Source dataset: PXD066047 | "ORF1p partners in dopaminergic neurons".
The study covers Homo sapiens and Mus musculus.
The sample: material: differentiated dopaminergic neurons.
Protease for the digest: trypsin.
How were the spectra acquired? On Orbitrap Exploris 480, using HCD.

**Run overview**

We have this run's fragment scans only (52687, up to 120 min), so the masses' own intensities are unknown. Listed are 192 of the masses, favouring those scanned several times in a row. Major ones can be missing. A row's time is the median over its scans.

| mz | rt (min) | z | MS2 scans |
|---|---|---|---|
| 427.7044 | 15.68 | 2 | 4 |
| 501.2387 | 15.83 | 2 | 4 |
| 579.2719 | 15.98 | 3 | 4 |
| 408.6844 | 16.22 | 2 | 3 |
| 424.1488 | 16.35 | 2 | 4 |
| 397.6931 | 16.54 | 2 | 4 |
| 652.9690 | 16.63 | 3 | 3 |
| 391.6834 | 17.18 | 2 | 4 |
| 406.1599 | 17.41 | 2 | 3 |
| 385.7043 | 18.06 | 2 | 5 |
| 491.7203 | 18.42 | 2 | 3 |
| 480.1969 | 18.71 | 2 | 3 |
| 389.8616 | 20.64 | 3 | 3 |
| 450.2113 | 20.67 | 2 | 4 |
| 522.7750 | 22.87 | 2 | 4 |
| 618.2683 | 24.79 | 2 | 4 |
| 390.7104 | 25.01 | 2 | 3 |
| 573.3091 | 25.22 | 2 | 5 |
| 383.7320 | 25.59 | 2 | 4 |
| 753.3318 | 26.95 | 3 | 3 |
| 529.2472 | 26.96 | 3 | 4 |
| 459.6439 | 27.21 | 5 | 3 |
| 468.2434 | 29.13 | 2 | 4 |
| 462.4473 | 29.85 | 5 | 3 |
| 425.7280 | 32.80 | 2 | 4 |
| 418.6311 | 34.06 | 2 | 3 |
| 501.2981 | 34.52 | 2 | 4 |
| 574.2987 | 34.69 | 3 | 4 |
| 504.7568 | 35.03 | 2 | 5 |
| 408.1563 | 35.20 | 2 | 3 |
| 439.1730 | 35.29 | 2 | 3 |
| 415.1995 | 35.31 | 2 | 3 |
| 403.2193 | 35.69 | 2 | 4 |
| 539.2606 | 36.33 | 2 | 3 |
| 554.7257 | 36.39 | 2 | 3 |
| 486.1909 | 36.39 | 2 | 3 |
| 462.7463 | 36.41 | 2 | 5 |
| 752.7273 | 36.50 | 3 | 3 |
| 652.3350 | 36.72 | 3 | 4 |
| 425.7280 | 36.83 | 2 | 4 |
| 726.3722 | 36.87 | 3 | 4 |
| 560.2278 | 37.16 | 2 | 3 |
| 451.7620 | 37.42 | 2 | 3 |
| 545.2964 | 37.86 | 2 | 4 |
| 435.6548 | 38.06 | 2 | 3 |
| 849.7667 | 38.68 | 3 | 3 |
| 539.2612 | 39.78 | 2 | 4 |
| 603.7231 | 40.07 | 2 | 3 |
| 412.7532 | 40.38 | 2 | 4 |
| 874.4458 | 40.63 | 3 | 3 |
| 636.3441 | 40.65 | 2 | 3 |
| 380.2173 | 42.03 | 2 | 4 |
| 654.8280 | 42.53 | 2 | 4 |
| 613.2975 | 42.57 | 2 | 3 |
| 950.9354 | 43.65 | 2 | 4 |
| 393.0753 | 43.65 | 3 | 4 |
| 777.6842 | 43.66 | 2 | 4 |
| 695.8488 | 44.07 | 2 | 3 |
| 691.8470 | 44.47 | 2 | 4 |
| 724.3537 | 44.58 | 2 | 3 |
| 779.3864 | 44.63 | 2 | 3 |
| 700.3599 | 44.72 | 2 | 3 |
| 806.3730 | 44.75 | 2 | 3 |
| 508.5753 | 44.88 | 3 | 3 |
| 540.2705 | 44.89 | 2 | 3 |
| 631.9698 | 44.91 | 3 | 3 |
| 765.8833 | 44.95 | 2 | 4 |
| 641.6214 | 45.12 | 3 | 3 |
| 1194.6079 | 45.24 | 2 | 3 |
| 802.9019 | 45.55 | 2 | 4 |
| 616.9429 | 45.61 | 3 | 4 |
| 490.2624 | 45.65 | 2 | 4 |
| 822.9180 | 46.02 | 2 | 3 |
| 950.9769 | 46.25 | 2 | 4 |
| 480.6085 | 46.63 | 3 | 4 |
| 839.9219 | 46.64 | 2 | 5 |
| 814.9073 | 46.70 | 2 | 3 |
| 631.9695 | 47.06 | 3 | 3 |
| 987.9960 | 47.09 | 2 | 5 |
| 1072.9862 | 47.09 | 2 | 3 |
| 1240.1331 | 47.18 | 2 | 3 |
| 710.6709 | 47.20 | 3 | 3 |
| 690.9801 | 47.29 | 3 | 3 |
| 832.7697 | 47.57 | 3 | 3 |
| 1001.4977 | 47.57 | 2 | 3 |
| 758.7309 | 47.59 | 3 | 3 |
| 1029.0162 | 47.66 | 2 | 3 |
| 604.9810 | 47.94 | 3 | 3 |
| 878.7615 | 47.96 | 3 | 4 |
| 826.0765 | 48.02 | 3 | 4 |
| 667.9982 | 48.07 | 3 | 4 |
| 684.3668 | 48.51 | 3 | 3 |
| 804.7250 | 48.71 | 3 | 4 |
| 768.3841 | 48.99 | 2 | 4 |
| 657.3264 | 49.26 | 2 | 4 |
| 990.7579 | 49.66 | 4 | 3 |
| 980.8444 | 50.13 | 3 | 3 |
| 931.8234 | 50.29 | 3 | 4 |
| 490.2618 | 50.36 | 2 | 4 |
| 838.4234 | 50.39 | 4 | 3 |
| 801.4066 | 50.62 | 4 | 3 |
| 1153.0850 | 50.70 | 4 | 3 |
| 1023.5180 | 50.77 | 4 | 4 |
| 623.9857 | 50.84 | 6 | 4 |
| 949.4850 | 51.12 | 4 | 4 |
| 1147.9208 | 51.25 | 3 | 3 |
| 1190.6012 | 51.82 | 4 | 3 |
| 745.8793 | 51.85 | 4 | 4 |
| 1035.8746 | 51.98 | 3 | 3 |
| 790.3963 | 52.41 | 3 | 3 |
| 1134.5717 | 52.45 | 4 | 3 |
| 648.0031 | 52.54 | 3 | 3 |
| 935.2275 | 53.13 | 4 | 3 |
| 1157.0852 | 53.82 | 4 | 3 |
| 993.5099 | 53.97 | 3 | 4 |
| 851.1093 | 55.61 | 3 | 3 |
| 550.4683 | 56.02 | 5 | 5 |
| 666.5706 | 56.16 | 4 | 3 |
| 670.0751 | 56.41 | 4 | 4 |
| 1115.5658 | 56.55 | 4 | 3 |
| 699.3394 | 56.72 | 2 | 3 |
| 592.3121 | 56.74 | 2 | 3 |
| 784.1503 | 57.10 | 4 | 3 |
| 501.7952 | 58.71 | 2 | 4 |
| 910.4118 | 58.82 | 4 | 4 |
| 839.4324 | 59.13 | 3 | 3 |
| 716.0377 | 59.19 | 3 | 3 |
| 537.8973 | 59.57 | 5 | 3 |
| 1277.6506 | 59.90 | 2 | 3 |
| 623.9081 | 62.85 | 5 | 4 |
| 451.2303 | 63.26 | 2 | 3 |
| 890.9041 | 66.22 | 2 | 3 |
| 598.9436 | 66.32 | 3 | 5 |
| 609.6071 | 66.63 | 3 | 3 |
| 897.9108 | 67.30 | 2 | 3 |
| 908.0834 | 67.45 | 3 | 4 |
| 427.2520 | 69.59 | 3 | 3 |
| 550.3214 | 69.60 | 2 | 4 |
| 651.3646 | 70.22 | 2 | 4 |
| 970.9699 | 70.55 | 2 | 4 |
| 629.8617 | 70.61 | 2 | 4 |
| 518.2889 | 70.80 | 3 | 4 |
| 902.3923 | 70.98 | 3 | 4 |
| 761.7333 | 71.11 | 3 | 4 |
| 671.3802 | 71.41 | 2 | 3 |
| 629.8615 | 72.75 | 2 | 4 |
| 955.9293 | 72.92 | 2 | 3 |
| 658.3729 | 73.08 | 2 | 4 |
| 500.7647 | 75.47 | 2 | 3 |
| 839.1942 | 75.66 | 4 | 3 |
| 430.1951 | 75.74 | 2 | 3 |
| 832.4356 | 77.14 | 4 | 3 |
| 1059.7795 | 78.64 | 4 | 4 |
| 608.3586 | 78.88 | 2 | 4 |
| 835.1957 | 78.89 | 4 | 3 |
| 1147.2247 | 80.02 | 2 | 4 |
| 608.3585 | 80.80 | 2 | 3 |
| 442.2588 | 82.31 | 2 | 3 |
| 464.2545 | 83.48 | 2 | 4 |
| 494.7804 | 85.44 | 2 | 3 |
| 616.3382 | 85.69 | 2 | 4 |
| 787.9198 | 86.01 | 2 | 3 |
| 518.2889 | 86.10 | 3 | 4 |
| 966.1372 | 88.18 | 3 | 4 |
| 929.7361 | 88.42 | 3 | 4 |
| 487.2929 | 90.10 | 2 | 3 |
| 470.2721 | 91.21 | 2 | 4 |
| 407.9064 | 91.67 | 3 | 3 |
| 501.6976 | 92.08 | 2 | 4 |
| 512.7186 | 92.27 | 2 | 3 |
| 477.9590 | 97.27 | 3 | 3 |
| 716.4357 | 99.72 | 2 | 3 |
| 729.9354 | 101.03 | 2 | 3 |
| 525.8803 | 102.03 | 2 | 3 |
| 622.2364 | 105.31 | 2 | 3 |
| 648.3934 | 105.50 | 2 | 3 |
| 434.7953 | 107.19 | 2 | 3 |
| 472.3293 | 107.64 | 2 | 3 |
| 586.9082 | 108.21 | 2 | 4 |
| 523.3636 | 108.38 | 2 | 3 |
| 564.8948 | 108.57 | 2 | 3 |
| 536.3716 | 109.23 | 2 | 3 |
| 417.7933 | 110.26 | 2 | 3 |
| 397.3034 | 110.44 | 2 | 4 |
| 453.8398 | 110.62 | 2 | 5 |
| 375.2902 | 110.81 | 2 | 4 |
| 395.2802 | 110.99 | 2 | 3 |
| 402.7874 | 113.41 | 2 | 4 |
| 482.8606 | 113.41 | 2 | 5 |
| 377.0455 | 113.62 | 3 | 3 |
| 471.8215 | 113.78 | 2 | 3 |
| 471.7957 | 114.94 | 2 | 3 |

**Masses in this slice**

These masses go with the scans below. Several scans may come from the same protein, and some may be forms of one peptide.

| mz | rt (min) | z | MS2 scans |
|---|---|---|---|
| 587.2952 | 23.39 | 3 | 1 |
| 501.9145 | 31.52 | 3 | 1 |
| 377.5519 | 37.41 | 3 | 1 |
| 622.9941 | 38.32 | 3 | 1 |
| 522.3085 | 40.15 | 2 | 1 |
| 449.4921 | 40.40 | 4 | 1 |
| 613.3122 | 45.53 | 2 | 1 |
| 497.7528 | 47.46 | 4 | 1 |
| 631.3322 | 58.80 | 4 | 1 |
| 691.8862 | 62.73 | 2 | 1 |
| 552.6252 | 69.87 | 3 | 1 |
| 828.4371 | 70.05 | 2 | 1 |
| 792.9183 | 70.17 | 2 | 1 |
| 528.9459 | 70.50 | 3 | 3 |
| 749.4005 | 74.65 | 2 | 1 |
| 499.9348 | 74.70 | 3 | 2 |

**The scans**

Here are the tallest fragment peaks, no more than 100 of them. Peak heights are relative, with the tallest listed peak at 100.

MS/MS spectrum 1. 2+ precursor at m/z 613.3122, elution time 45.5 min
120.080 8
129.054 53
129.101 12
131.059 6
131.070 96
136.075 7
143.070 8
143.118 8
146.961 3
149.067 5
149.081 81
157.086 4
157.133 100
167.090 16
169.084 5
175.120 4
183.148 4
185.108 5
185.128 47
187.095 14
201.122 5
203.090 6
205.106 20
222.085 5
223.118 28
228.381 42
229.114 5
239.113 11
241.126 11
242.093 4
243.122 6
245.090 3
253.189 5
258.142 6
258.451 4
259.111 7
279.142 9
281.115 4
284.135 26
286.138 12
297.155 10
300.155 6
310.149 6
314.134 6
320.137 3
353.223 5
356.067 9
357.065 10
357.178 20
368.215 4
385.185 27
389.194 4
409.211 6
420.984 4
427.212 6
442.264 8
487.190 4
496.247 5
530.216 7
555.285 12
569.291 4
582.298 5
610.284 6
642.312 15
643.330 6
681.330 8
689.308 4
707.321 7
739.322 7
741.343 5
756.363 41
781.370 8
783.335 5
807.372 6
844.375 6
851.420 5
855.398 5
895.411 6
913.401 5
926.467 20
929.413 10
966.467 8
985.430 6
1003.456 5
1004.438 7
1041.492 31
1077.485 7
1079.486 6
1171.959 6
Putative peptide: ALDGINSGITHAG [99%]
Peaks accounted for: [(157.13, "a2"), (185.13, "b2"), (258.14, "int SGI"), (284.14, "y3"), (286.14, "int LDG"), (300.16, "b3"), (310.15, "int THA"), (357.18, "b4"), (385.19, "y4"), (555.29, "y6"), (756.36, "y8"), (926.47, "y10"), (1041.49, "y11")]

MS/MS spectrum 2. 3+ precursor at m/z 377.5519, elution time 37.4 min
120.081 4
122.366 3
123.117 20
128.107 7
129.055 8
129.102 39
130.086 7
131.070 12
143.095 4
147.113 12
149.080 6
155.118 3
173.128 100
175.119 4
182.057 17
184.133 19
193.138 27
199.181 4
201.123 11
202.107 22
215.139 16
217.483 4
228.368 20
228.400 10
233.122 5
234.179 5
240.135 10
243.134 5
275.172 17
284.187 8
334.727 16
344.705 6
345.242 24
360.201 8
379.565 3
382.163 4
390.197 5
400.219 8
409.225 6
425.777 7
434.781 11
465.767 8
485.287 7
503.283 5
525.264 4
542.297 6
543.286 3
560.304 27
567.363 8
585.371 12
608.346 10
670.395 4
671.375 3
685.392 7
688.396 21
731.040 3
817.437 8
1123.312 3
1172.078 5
Putative peptide: SLLEKGLDGAK [99%]
Peaks accounted for: [(129.10, "y1-H2O"), (130.09, "y1-NH3"), (147.11, "y1"), (173.13, "a2"), (201.12, "b2"), (275.17, "y3"), (344.71, "y7++"), (390.20, "y4"), (400.22, "y8-H2O++"), (409.23, "y8++"), (465.77, "y9++"), (503.28, "y5"), (542.30, "y6-H2O"), (560.30, "y6"), (670.40, "y7-H2O"), (671.38, "y7-NH3"), (688.40, "y7"), (817.44, "y8")]

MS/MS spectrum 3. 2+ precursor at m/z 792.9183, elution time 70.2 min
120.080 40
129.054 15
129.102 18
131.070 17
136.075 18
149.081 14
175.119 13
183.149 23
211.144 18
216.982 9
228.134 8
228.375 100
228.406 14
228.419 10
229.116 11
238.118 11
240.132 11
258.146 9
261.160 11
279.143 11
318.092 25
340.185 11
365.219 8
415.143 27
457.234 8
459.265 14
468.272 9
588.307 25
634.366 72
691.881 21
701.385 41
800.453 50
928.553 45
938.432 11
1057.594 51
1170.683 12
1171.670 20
Putative peptide: SDDPIEKVIEGINR [99%]
Peaks accounted for: [(175.12, "y1"), (183.15, "int PI-CO"), (211.14, "int PI"), (228.13, "int IN"), (240.13, "int EK-H2O"), (258.15, "int EK"), (318.09, "b3"), (340.19, "int PIE"), (415.14, "b4"), (459.27, "y4"), (588.31, "y5"), (634.37, "y11++"), (691.88, "y12++"), (701.39, "y6"), (800.45, "y7"), (928.55, "y8"), (1057.59, "y9"), (1170.68, "y10")]

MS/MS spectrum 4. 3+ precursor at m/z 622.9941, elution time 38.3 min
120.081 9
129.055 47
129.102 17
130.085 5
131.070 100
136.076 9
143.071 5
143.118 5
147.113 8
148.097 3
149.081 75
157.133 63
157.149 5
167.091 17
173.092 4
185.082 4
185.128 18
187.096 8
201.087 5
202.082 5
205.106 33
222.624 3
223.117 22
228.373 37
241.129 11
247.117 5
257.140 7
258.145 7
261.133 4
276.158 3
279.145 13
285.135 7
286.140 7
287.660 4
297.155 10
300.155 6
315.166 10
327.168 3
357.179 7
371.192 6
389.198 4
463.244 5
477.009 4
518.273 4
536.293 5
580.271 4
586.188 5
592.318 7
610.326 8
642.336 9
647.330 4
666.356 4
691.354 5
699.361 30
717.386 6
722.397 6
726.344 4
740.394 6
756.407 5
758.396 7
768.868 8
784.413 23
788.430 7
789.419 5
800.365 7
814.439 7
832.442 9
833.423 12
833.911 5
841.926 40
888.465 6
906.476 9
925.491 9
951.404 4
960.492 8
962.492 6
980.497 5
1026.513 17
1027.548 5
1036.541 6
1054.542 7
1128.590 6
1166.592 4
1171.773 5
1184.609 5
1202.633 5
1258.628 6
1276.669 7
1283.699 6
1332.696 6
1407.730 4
Compared with scan 1, the neutral mass is about 641.35 Da heavier. Recurring here: that scan's b2, b3 and b4. Shifted by that mass: scan 1's y3 to 925.49 (y8 here), y4 to 1026.51 (y9 here).
Putative peptide: ALDGINSGITHAGREVEK [99%]
Peaks accounted for: [(129.10, "y1-H2O"), (130.09, "y1-NH3"), (147.11, "y1"), (157.13, "a2"), (185.13, "b2"), (258.15, "y2-H2O"), (276.16, "y2"), (286.14, "int LDG"), (297.16, "int INS-H2O"), (300.16, "b3"), (315.17, "int INS"), (357.18, "b4"), (463.24, "y8++"), (642.34, "y12++"), (699.36, "y13++"), (717.39, "y6"), (784.41, "y15++"), (788.43, "y7"), (833.42, "y16-NH3++"), (841.93, "y16++"), (925.49, "y8"), (1026.51, "y9")]

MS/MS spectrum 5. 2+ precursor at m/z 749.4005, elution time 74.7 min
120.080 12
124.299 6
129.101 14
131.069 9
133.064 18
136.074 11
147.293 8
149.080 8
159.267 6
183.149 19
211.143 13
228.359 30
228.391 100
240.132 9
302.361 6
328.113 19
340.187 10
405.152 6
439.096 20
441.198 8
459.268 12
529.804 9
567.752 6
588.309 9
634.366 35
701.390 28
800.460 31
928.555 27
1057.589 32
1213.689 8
Compared with scan 3, the neutral mass is about 87.04 Da lighter. Shared peaks include that scan's y4, y5, y6, y7, y8, y9 and y11++. Moved by the same mass: that scan's b4 to 328.11 (b3 here).
Putative peptide: DDPIEKVIEGINR [99%]
Peaks accounted for: [(328.11, "b3"), (340.19, "int PIE"), (441.20, "b4"), (459.27, "y4"), (588.31, "y5"), (634.37, "y11++"), (701.39, "y6"), (800.46, "y7"), (928.56, "y8"), (1057.59, "y9")]

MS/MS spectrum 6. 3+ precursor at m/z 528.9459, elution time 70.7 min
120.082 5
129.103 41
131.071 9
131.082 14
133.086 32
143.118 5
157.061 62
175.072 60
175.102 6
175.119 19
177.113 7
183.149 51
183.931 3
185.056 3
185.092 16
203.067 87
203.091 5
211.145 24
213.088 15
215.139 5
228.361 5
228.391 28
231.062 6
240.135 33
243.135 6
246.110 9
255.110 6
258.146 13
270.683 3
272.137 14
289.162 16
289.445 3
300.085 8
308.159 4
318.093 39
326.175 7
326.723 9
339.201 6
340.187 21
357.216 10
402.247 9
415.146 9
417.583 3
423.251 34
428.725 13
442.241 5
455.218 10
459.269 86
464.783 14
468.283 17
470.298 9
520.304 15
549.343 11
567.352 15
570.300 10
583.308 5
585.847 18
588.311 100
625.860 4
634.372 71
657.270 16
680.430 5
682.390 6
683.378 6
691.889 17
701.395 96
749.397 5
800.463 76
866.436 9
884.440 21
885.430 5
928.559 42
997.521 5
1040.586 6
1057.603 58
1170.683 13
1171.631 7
The same neutral mass as scan 3, in a different charge state and at about the same time. Recurring here: that scan's y5, y6, y7, y8, y9, y10, y11++ and y12++.
Putative peptide: SDDPIEKVIEGINR [99%]
Peaks accounted for: [(175.07, "a2"), (175.12, "y1"), (183.15, "int PI-CO"), (185.06, "b2-H2O"), (185.09, "int DP-CO"), (203.07, "b2"), (211.15, "int PI"), (213.09, "int DP"), (215.14, "int IE-CO"), (231.06, "int DD"), (240.14, "int EK-H2O"), (243.14, "int IE"), (258.15, "int EK"), (272.14, "y2-NH3"), (289.16, "y2"), (300.09, "b3-H2O"), (318.09, "b3"), (339.20, "int EKV-H2O"), (340.19, "int PIE"), (357.22, "int EKV"), (402.25, "y3"), (415.15, "b4"), (423.25, "y11+++"), (442.24, "y4-NH3"), (455.22, "int DPIE"), (459.27, "y4"), (464.78, "y8++"), (468.28, "int PIEK"), (470.30, "int IEKV"), (520.30, "y9-H2O++"), (567.35, "int PIEKV"), (570.30, "y5-H2O"), (585.85, "y10++"), (588.31, "y5"), (625.86, "y11-NH3++"), (634.37, "y11++"), (657.27, "b6"), (680.43, "int PIEKVI"), (683.38, "y6-H2O"), (691.89, "y12++"), (701.40, "y6"), (749.40, "y13++"), (800.46, "y7"), (884.44, "b8"), (928.56, "y8"), (997.52, "b9"), (1057.60, "y9"), (1170.68, "y10")]

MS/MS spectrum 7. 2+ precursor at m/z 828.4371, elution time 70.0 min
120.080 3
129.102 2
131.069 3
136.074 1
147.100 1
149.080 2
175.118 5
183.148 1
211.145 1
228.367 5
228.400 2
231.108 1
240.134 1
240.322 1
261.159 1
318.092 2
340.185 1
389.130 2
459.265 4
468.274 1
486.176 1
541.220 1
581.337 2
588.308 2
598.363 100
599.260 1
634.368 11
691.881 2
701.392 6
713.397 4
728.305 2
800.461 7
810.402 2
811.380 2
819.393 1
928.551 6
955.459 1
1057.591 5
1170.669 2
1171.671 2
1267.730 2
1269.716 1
Against scan 3, this peptide measures about 71.04 Da heavier. Shared peaks include that scan's y5, y6, y7, y8, y9, y10, y11++ and y12++. Moved by the same mass: that scan's b3 to 389.13 (b4 here), b4 to 486.18 (b5 here).
Putative peptide: ASDDPIEKVIEGINR [99%]
Peaks accounted for: [(175.12, "y1"), (318.09, "int SDD"), (340.19, "int PIE"), (389.13, "b4"), (459.27, "y4"), (486.18, "b5"), (588.31, "y5"), (599.26, "b6"), (634.37, "y11++"), (691.88, "y12++"), (701.39, "y6"), (728.31, "b7"), (800.46, "y7"), (928.55, "y8"), (955.46, "b9"), (1057.59, "y9"), (1170.67, "y10"), (1171.67, "y10 isotope"), (1267.73, "y11")]

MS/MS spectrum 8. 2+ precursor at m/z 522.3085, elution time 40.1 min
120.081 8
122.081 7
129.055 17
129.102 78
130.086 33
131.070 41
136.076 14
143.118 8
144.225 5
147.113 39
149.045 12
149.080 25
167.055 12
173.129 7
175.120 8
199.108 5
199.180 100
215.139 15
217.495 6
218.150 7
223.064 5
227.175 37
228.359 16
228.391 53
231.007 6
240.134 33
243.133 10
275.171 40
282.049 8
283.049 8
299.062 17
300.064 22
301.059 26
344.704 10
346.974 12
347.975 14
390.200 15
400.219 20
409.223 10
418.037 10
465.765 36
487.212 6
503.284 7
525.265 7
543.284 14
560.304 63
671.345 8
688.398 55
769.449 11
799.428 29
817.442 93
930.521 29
Against scan 2, the neutral mass is about 87.03 Da lighter. Shared peaks include that scan's y4, y5, y6, y7, y7++, y8, y8++ and y9++.
Putative peptide: LLEKGLDGAK [99%]
Peaks accounted for: [(129.10, "y1-H2O"), (130.09, "y1-NH3"), (147.11, "y1"), (199.18, "a2"), (215.14, "int LE-CO"), (218.15, "y2"), (227.18, "b2"), (243.13, "int LE"), (275.17, "y3"), (344.70, "y7++"), (390.20, "y4"), (400.22, "y8-H2O++"), (409.22, "y8++"), (465.77, "y9++"), (503.28, "y5"), (543.28, "y6-NH3"), (560.30, "y6"), (688.40, "y7"), (769.45, "b7"), (799.43, "y8-H2O"), (817.44, "y8"), (930.52, "y9")]

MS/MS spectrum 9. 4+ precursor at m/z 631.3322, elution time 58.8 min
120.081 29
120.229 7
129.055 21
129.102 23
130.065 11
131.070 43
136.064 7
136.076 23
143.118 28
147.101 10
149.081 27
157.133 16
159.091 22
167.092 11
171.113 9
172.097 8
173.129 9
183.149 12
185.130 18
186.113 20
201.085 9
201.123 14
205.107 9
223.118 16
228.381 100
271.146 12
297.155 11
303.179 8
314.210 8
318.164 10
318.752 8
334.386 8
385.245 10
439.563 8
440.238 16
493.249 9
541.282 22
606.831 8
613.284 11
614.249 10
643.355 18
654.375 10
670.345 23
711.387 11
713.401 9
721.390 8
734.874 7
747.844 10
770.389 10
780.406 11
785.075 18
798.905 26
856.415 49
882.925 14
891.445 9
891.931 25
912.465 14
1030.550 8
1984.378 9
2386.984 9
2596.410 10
Putative peptide: GLSNAEREVGKALDGINSGITHAGR [90%]
Peaks accounted for: [(143.12, "a2"), (171.11, "b2"), (271.15, "y5++"), (303.18, "y3"), (440.24, "y4"), (541.28, "y5"), (606.83, "b12++"), (654.38, "y6"), (711.39, "y7"), (780.41, "y8-H2O"), (912.47, "y9")]

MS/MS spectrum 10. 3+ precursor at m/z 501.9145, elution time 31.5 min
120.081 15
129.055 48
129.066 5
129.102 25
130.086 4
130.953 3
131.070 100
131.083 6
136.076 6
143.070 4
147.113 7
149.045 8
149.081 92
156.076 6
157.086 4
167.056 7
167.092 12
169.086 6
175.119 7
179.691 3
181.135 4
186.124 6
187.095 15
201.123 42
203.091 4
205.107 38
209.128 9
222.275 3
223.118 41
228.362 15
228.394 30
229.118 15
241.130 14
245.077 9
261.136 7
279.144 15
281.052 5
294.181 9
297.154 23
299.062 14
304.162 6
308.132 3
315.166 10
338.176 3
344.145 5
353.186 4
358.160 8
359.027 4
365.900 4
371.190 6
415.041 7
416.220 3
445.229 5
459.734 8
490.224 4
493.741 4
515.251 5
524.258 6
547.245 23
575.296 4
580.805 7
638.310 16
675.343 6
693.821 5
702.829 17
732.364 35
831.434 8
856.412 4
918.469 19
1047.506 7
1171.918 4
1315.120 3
Putative peptide: VEDLESVGKGGEER [99%]
Peaks accounted for: [(175.12, "y1"), (201.12, "a2"), (229.12, "b2"), (304.16, "y2"), (338.18, "y6++"), (344.15, "b3"), (358.16, "int EDL"), (416.22, "y8++"), (459.73, "y9++"), (490.22, "y4"), (515.25, "y10-H2O++"), (524.26, "y10++"), (547.25, "y5"), (580.81, "y11++"), (638.31, "y12++"), (675.34, "y6"), (693.82, "y13-H2O++"), (702.83, "y13++"), (732.36, "y7"), (831.43, "y8"), (918.47, "y9"), (1047.51, "y10")]

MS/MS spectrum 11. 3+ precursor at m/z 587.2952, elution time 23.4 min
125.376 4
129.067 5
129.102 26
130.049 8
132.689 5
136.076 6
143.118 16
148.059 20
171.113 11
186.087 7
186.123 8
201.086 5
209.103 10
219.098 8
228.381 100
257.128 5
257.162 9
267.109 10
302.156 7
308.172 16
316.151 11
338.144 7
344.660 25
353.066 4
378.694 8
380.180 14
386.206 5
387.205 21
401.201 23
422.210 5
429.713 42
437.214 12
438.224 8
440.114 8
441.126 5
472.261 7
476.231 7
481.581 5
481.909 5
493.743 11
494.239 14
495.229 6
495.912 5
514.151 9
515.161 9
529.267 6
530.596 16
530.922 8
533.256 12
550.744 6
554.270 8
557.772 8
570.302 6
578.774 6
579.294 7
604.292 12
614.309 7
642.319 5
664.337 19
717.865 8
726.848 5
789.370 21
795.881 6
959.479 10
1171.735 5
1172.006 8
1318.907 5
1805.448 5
Putative peptide: VAHEINHGIGQAGKEAE [99%]
Peaks accounted for: [(130.05, "y1-H2O"), (143.12, "a2"), (148.06, "y1"), (171.11, "b2"), (201.09, "y2-H2O"), (219.10, "y2"), (257.16, "int AGK"), (308.17, "b3"), (338.14, "int AHE"), (401.20, "b7++"), (422.21, "int INHG"), (429.71, "b8++"), (437.21, "b4"), (476.23, "y4"), (533.26, "y5"), (554.27, "y16+++"), (604.29, "y6"), (614.31, "b12++"), (664.34, "b6"), (717.87, "y14-H2O++"), (726.85, "y14++"), (789.37, "y8"), (959.48, "y10")]

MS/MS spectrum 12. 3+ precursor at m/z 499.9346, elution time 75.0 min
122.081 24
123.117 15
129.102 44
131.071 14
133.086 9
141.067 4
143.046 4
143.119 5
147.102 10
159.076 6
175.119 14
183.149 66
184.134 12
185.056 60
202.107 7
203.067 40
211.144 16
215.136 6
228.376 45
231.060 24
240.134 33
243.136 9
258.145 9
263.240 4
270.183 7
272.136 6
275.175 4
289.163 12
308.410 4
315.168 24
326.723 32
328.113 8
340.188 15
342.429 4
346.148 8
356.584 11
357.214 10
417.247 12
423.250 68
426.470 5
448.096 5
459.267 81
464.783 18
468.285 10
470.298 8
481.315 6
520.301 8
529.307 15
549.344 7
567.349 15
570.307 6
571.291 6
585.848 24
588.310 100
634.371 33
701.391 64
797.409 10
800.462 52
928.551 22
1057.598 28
Same neutral mass as scan 5, at another charge and at about the same time. Recurring here: scan 5's b3, y4, y5, y6, y7, y8, y9 and y11++.
Putative peptide: DDPIEKVIEGINR [99%]
Peaks accounted for: [(175.12, "y1"), (183.15, "int PI-CO"), (203.07, "a2"), (211.14, "int PI"), (231.06, "b2"), (240.13, "int EK-H2O"), (258.15, "int EK"), (272.14, "y2-NH3"), (289.16, "y2"), (328.11, "b3"), (340.19, "int PIE"), (357.21, "int EKV"), (423.25, "y11+++"), (459.27, "y4"), (464.78, "y8++"), (468.29, "int PIEK"), (470.30, "int IEKV"), (520.30, "y9-H2O++"), (529.31, "y9++"), (567.35, "int PIEKV"), (570.31, "y5-H2O"), (571.29, "y5-NH3"), (585.85, "y10++"), (588.31, "y5"), (634.37, "y11++"), (701.39, "y6"), (797.41, "b7"), (800.46, "y7"), (928.55, "y8"), (1057.60, "y9")]

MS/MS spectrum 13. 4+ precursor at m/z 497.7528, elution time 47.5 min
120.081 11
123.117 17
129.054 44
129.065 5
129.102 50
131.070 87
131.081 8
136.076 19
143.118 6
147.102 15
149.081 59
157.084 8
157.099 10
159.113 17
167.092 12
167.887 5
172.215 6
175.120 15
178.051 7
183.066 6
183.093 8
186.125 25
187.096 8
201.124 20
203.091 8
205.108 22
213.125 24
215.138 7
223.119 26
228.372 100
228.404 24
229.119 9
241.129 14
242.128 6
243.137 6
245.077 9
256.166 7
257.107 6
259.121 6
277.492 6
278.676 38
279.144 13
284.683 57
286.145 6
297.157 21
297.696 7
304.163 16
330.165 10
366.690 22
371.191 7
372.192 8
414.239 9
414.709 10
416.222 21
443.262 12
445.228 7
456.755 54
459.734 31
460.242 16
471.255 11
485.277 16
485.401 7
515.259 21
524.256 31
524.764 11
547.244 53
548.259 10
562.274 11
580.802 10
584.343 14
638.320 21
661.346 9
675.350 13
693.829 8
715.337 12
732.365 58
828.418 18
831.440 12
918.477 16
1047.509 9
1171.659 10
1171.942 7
Compared with scan 10, the neutral mass is about 484.26 Da heavier. Shared peaks include scan 10's y8, y8++, y9, y9++, y10, y10++, y11++ and y12++. Moved by the same mass: that scan's b3 to 828.42 (b8 here).
Putative peptide: LGKDAVEDLESVGKGGEER [99%]
Peaks accounted for: [(143.12, "a2"), (175.12, "y1"), (243.14, "b5++"), (304.16, "y2"), (330.17, "int LES"), (366.69, "y7++"), (372.19, "int GKDA"), (414.24, "b4"), (414.71, "b8++"), (416.22, "y8++"), (459.73, "y9++"), (471.26, "b9++"), (485.28, "b5"), (515.26, "y10-H2O++"), (524.26, "y10++"), (547.24, "y5"), (562.27, "b17+++"), (580.80, "y11++"), (584.34, "b6"), (638.32, "y12++"), (675.35, "y6"), (693.83, "y13-H2O++"), (715.34, "y7-NH3"), (732.37, "y7"), (828.42, "b8"), (831.44, "y8"), (918.48, "y9"), (1047.51, "y10")]

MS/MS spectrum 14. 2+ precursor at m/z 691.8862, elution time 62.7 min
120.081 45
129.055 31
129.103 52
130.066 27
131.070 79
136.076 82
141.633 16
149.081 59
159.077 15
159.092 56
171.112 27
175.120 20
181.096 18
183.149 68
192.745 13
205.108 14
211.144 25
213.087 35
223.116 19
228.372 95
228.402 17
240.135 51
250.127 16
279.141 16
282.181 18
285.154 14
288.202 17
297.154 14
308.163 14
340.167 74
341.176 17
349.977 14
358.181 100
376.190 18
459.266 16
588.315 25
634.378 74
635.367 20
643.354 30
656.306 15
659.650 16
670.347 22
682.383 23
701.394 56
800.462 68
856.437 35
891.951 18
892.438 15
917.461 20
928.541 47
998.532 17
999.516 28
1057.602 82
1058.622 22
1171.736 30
Compared with scan 12, the neutral mass is about 115.02 Da lighter. The peaks in common include that scan's y1, y4, y5, y6, y7, y8, y9 and y11++. Shifted by that mass: scan 12's b3 to 213.09 (b2 here), b7 to 682.38 (b6 here).
Putative peptide: DPIEKVIEGINR [99%]
Peaks accounted for: [(175.12, "y1"), (213.09, "b2"), (285.15, "int GIN"), (308.16, "b3-H2O"), (459.27, "y4"), (588.32, "y5"), (634.38, "y11++"), (682.38, "b6"), (701.39, "y6"), (800.46, "y7"), (928.54, "y8"), (1057.60, "y9")]

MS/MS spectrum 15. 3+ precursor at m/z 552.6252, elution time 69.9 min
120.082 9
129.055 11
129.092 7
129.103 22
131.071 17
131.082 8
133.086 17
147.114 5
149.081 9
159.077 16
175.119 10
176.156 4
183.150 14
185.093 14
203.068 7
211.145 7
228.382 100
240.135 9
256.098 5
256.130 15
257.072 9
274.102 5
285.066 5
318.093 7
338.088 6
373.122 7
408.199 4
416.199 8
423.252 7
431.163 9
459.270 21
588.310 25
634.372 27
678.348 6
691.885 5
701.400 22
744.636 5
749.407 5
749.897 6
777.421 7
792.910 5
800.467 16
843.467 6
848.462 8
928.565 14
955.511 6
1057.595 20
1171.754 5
Same neutral mass as scan 7, at another charge and at about the same time. Recurring here: that scan's y4, y5, y6, y7, y8, y9, y11++ and y12++.
Putative peptide: ASDDPIEKVIEGINR [99%]
Peaks accounted for: [(131.08, "a2"), (159.08, "b2"), (175.12, "y1"), (274.10, "b3"), (318.09, "int SDD"), (459.27, "y4"), (588.31, "y5"), (634.37, "y11++"), (691.89, "y12++"), (701.40, "y6"), (749.41, "y13++"), (792.91, "y14++"), (800.47, "y7"), (928.57, "y8"), (1057.60, "y9")]

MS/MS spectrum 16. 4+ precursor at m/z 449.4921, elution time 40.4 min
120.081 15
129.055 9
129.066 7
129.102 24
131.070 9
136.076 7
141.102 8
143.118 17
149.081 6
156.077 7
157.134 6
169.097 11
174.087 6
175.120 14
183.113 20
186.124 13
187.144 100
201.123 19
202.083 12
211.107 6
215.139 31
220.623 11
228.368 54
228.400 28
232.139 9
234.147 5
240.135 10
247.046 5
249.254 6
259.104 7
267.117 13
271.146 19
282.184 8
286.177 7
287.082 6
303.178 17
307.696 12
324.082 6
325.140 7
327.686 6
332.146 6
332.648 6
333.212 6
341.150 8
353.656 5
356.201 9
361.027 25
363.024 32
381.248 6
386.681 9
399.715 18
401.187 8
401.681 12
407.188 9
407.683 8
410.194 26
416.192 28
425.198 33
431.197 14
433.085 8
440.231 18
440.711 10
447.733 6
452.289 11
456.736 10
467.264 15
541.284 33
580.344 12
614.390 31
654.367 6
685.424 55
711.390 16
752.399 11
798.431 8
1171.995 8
Against scan 9, this peptide measures about 727.36 Da lighter. The peaks in common include that scan's y3, y4, y5, y5++, y6 and y7.
Putative peptide: EVGKALDGINSGITHAGR [99%]
Peaks accounted for: [(175.12, "y1"), (201.12, "a2"), (211.11, "b2-H2O"), (220.62, "y4++"), (232.14, "y2"), (259.10, "int NSG"), (271.15, "y5++"), (303.18, "y3"), (327.69, "y6++"), (356.20, "y7++"), (399.72, "y8++"), (440.23, "y4"), (447.73, "y9-H2O++"), (456.74, "y9++"), (467.26, "b5-H2O"), (541.28, "y5"), (580.34, "b6-H2O"), (654.37, "y6"), (711.39, "y7"), (752.40, "b8-H2O"), (798.43, "y8")]
Probable second peptide in the scan: TIAPALVSK (2+, m/z 450.28): b2 215.14, y2 234.15, b3 286.18, y3 333.21, y6 614.39, y7 685.42

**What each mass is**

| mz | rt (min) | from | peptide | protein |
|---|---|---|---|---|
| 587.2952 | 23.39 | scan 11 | VAHEINHGIGQAGKEAE | SBSN |
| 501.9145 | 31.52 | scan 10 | VEDLESVGKGGEER | a variant or close relative of DCD, a contaminant |
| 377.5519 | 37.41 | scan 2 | SLLEKGLDGAK | DCD, a contaminant |
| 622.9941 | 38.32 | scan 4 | ALDGINSGITHAGREVEK | SBSN |
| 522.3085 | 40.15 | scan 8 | LLEKGLDGAK | DCD, a contaminant |
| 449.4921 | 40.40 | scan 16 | EVGKALDGINSGITHAGR | SBSN |
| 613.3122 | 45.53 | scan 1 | ALDGINSGITHAG | SBSN |
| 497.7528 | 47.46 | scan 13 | LGKDAVEDLESVGKGGEER | a variant or close relative of DCD, a contaminant |
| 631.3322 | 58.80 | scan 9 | GLSNAEREVGKALDGINSGITHAGR | SBSN |
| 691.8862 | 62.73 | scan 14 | DPIEKVIEGINR | SBSN |
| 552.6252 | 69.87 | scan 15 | ASDDPIEKVIEGINR | SBSN |
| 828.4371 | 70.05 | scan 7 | ASDDPIEKVIEGINR | SBSN |
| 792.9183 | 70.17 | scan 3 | SDDPIEKVIEGINR | SBSN |
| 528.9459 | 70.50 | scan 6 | SDDPIEKVIEGINR | SBSN |
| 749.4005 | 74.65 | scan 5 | DDPIEKVIEGINR | SBSN |
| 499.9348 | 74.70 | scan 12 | DDPIEKVIEGINR | SBSN |

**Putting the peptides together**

- Scans 1, 3, 4, 5, 6, 7, 9, 11, 12, 14, 15 and 16: 9 peptides of Suprabasin (SBSN, Q6UWP8). These scans cover residues 24-67 and 97-113 of its 590 residues.
- Scans 2, 8, 10 and 13: 4 peptides of Dermcidin (DCD, P81605), a common contaminant or of its close relatives.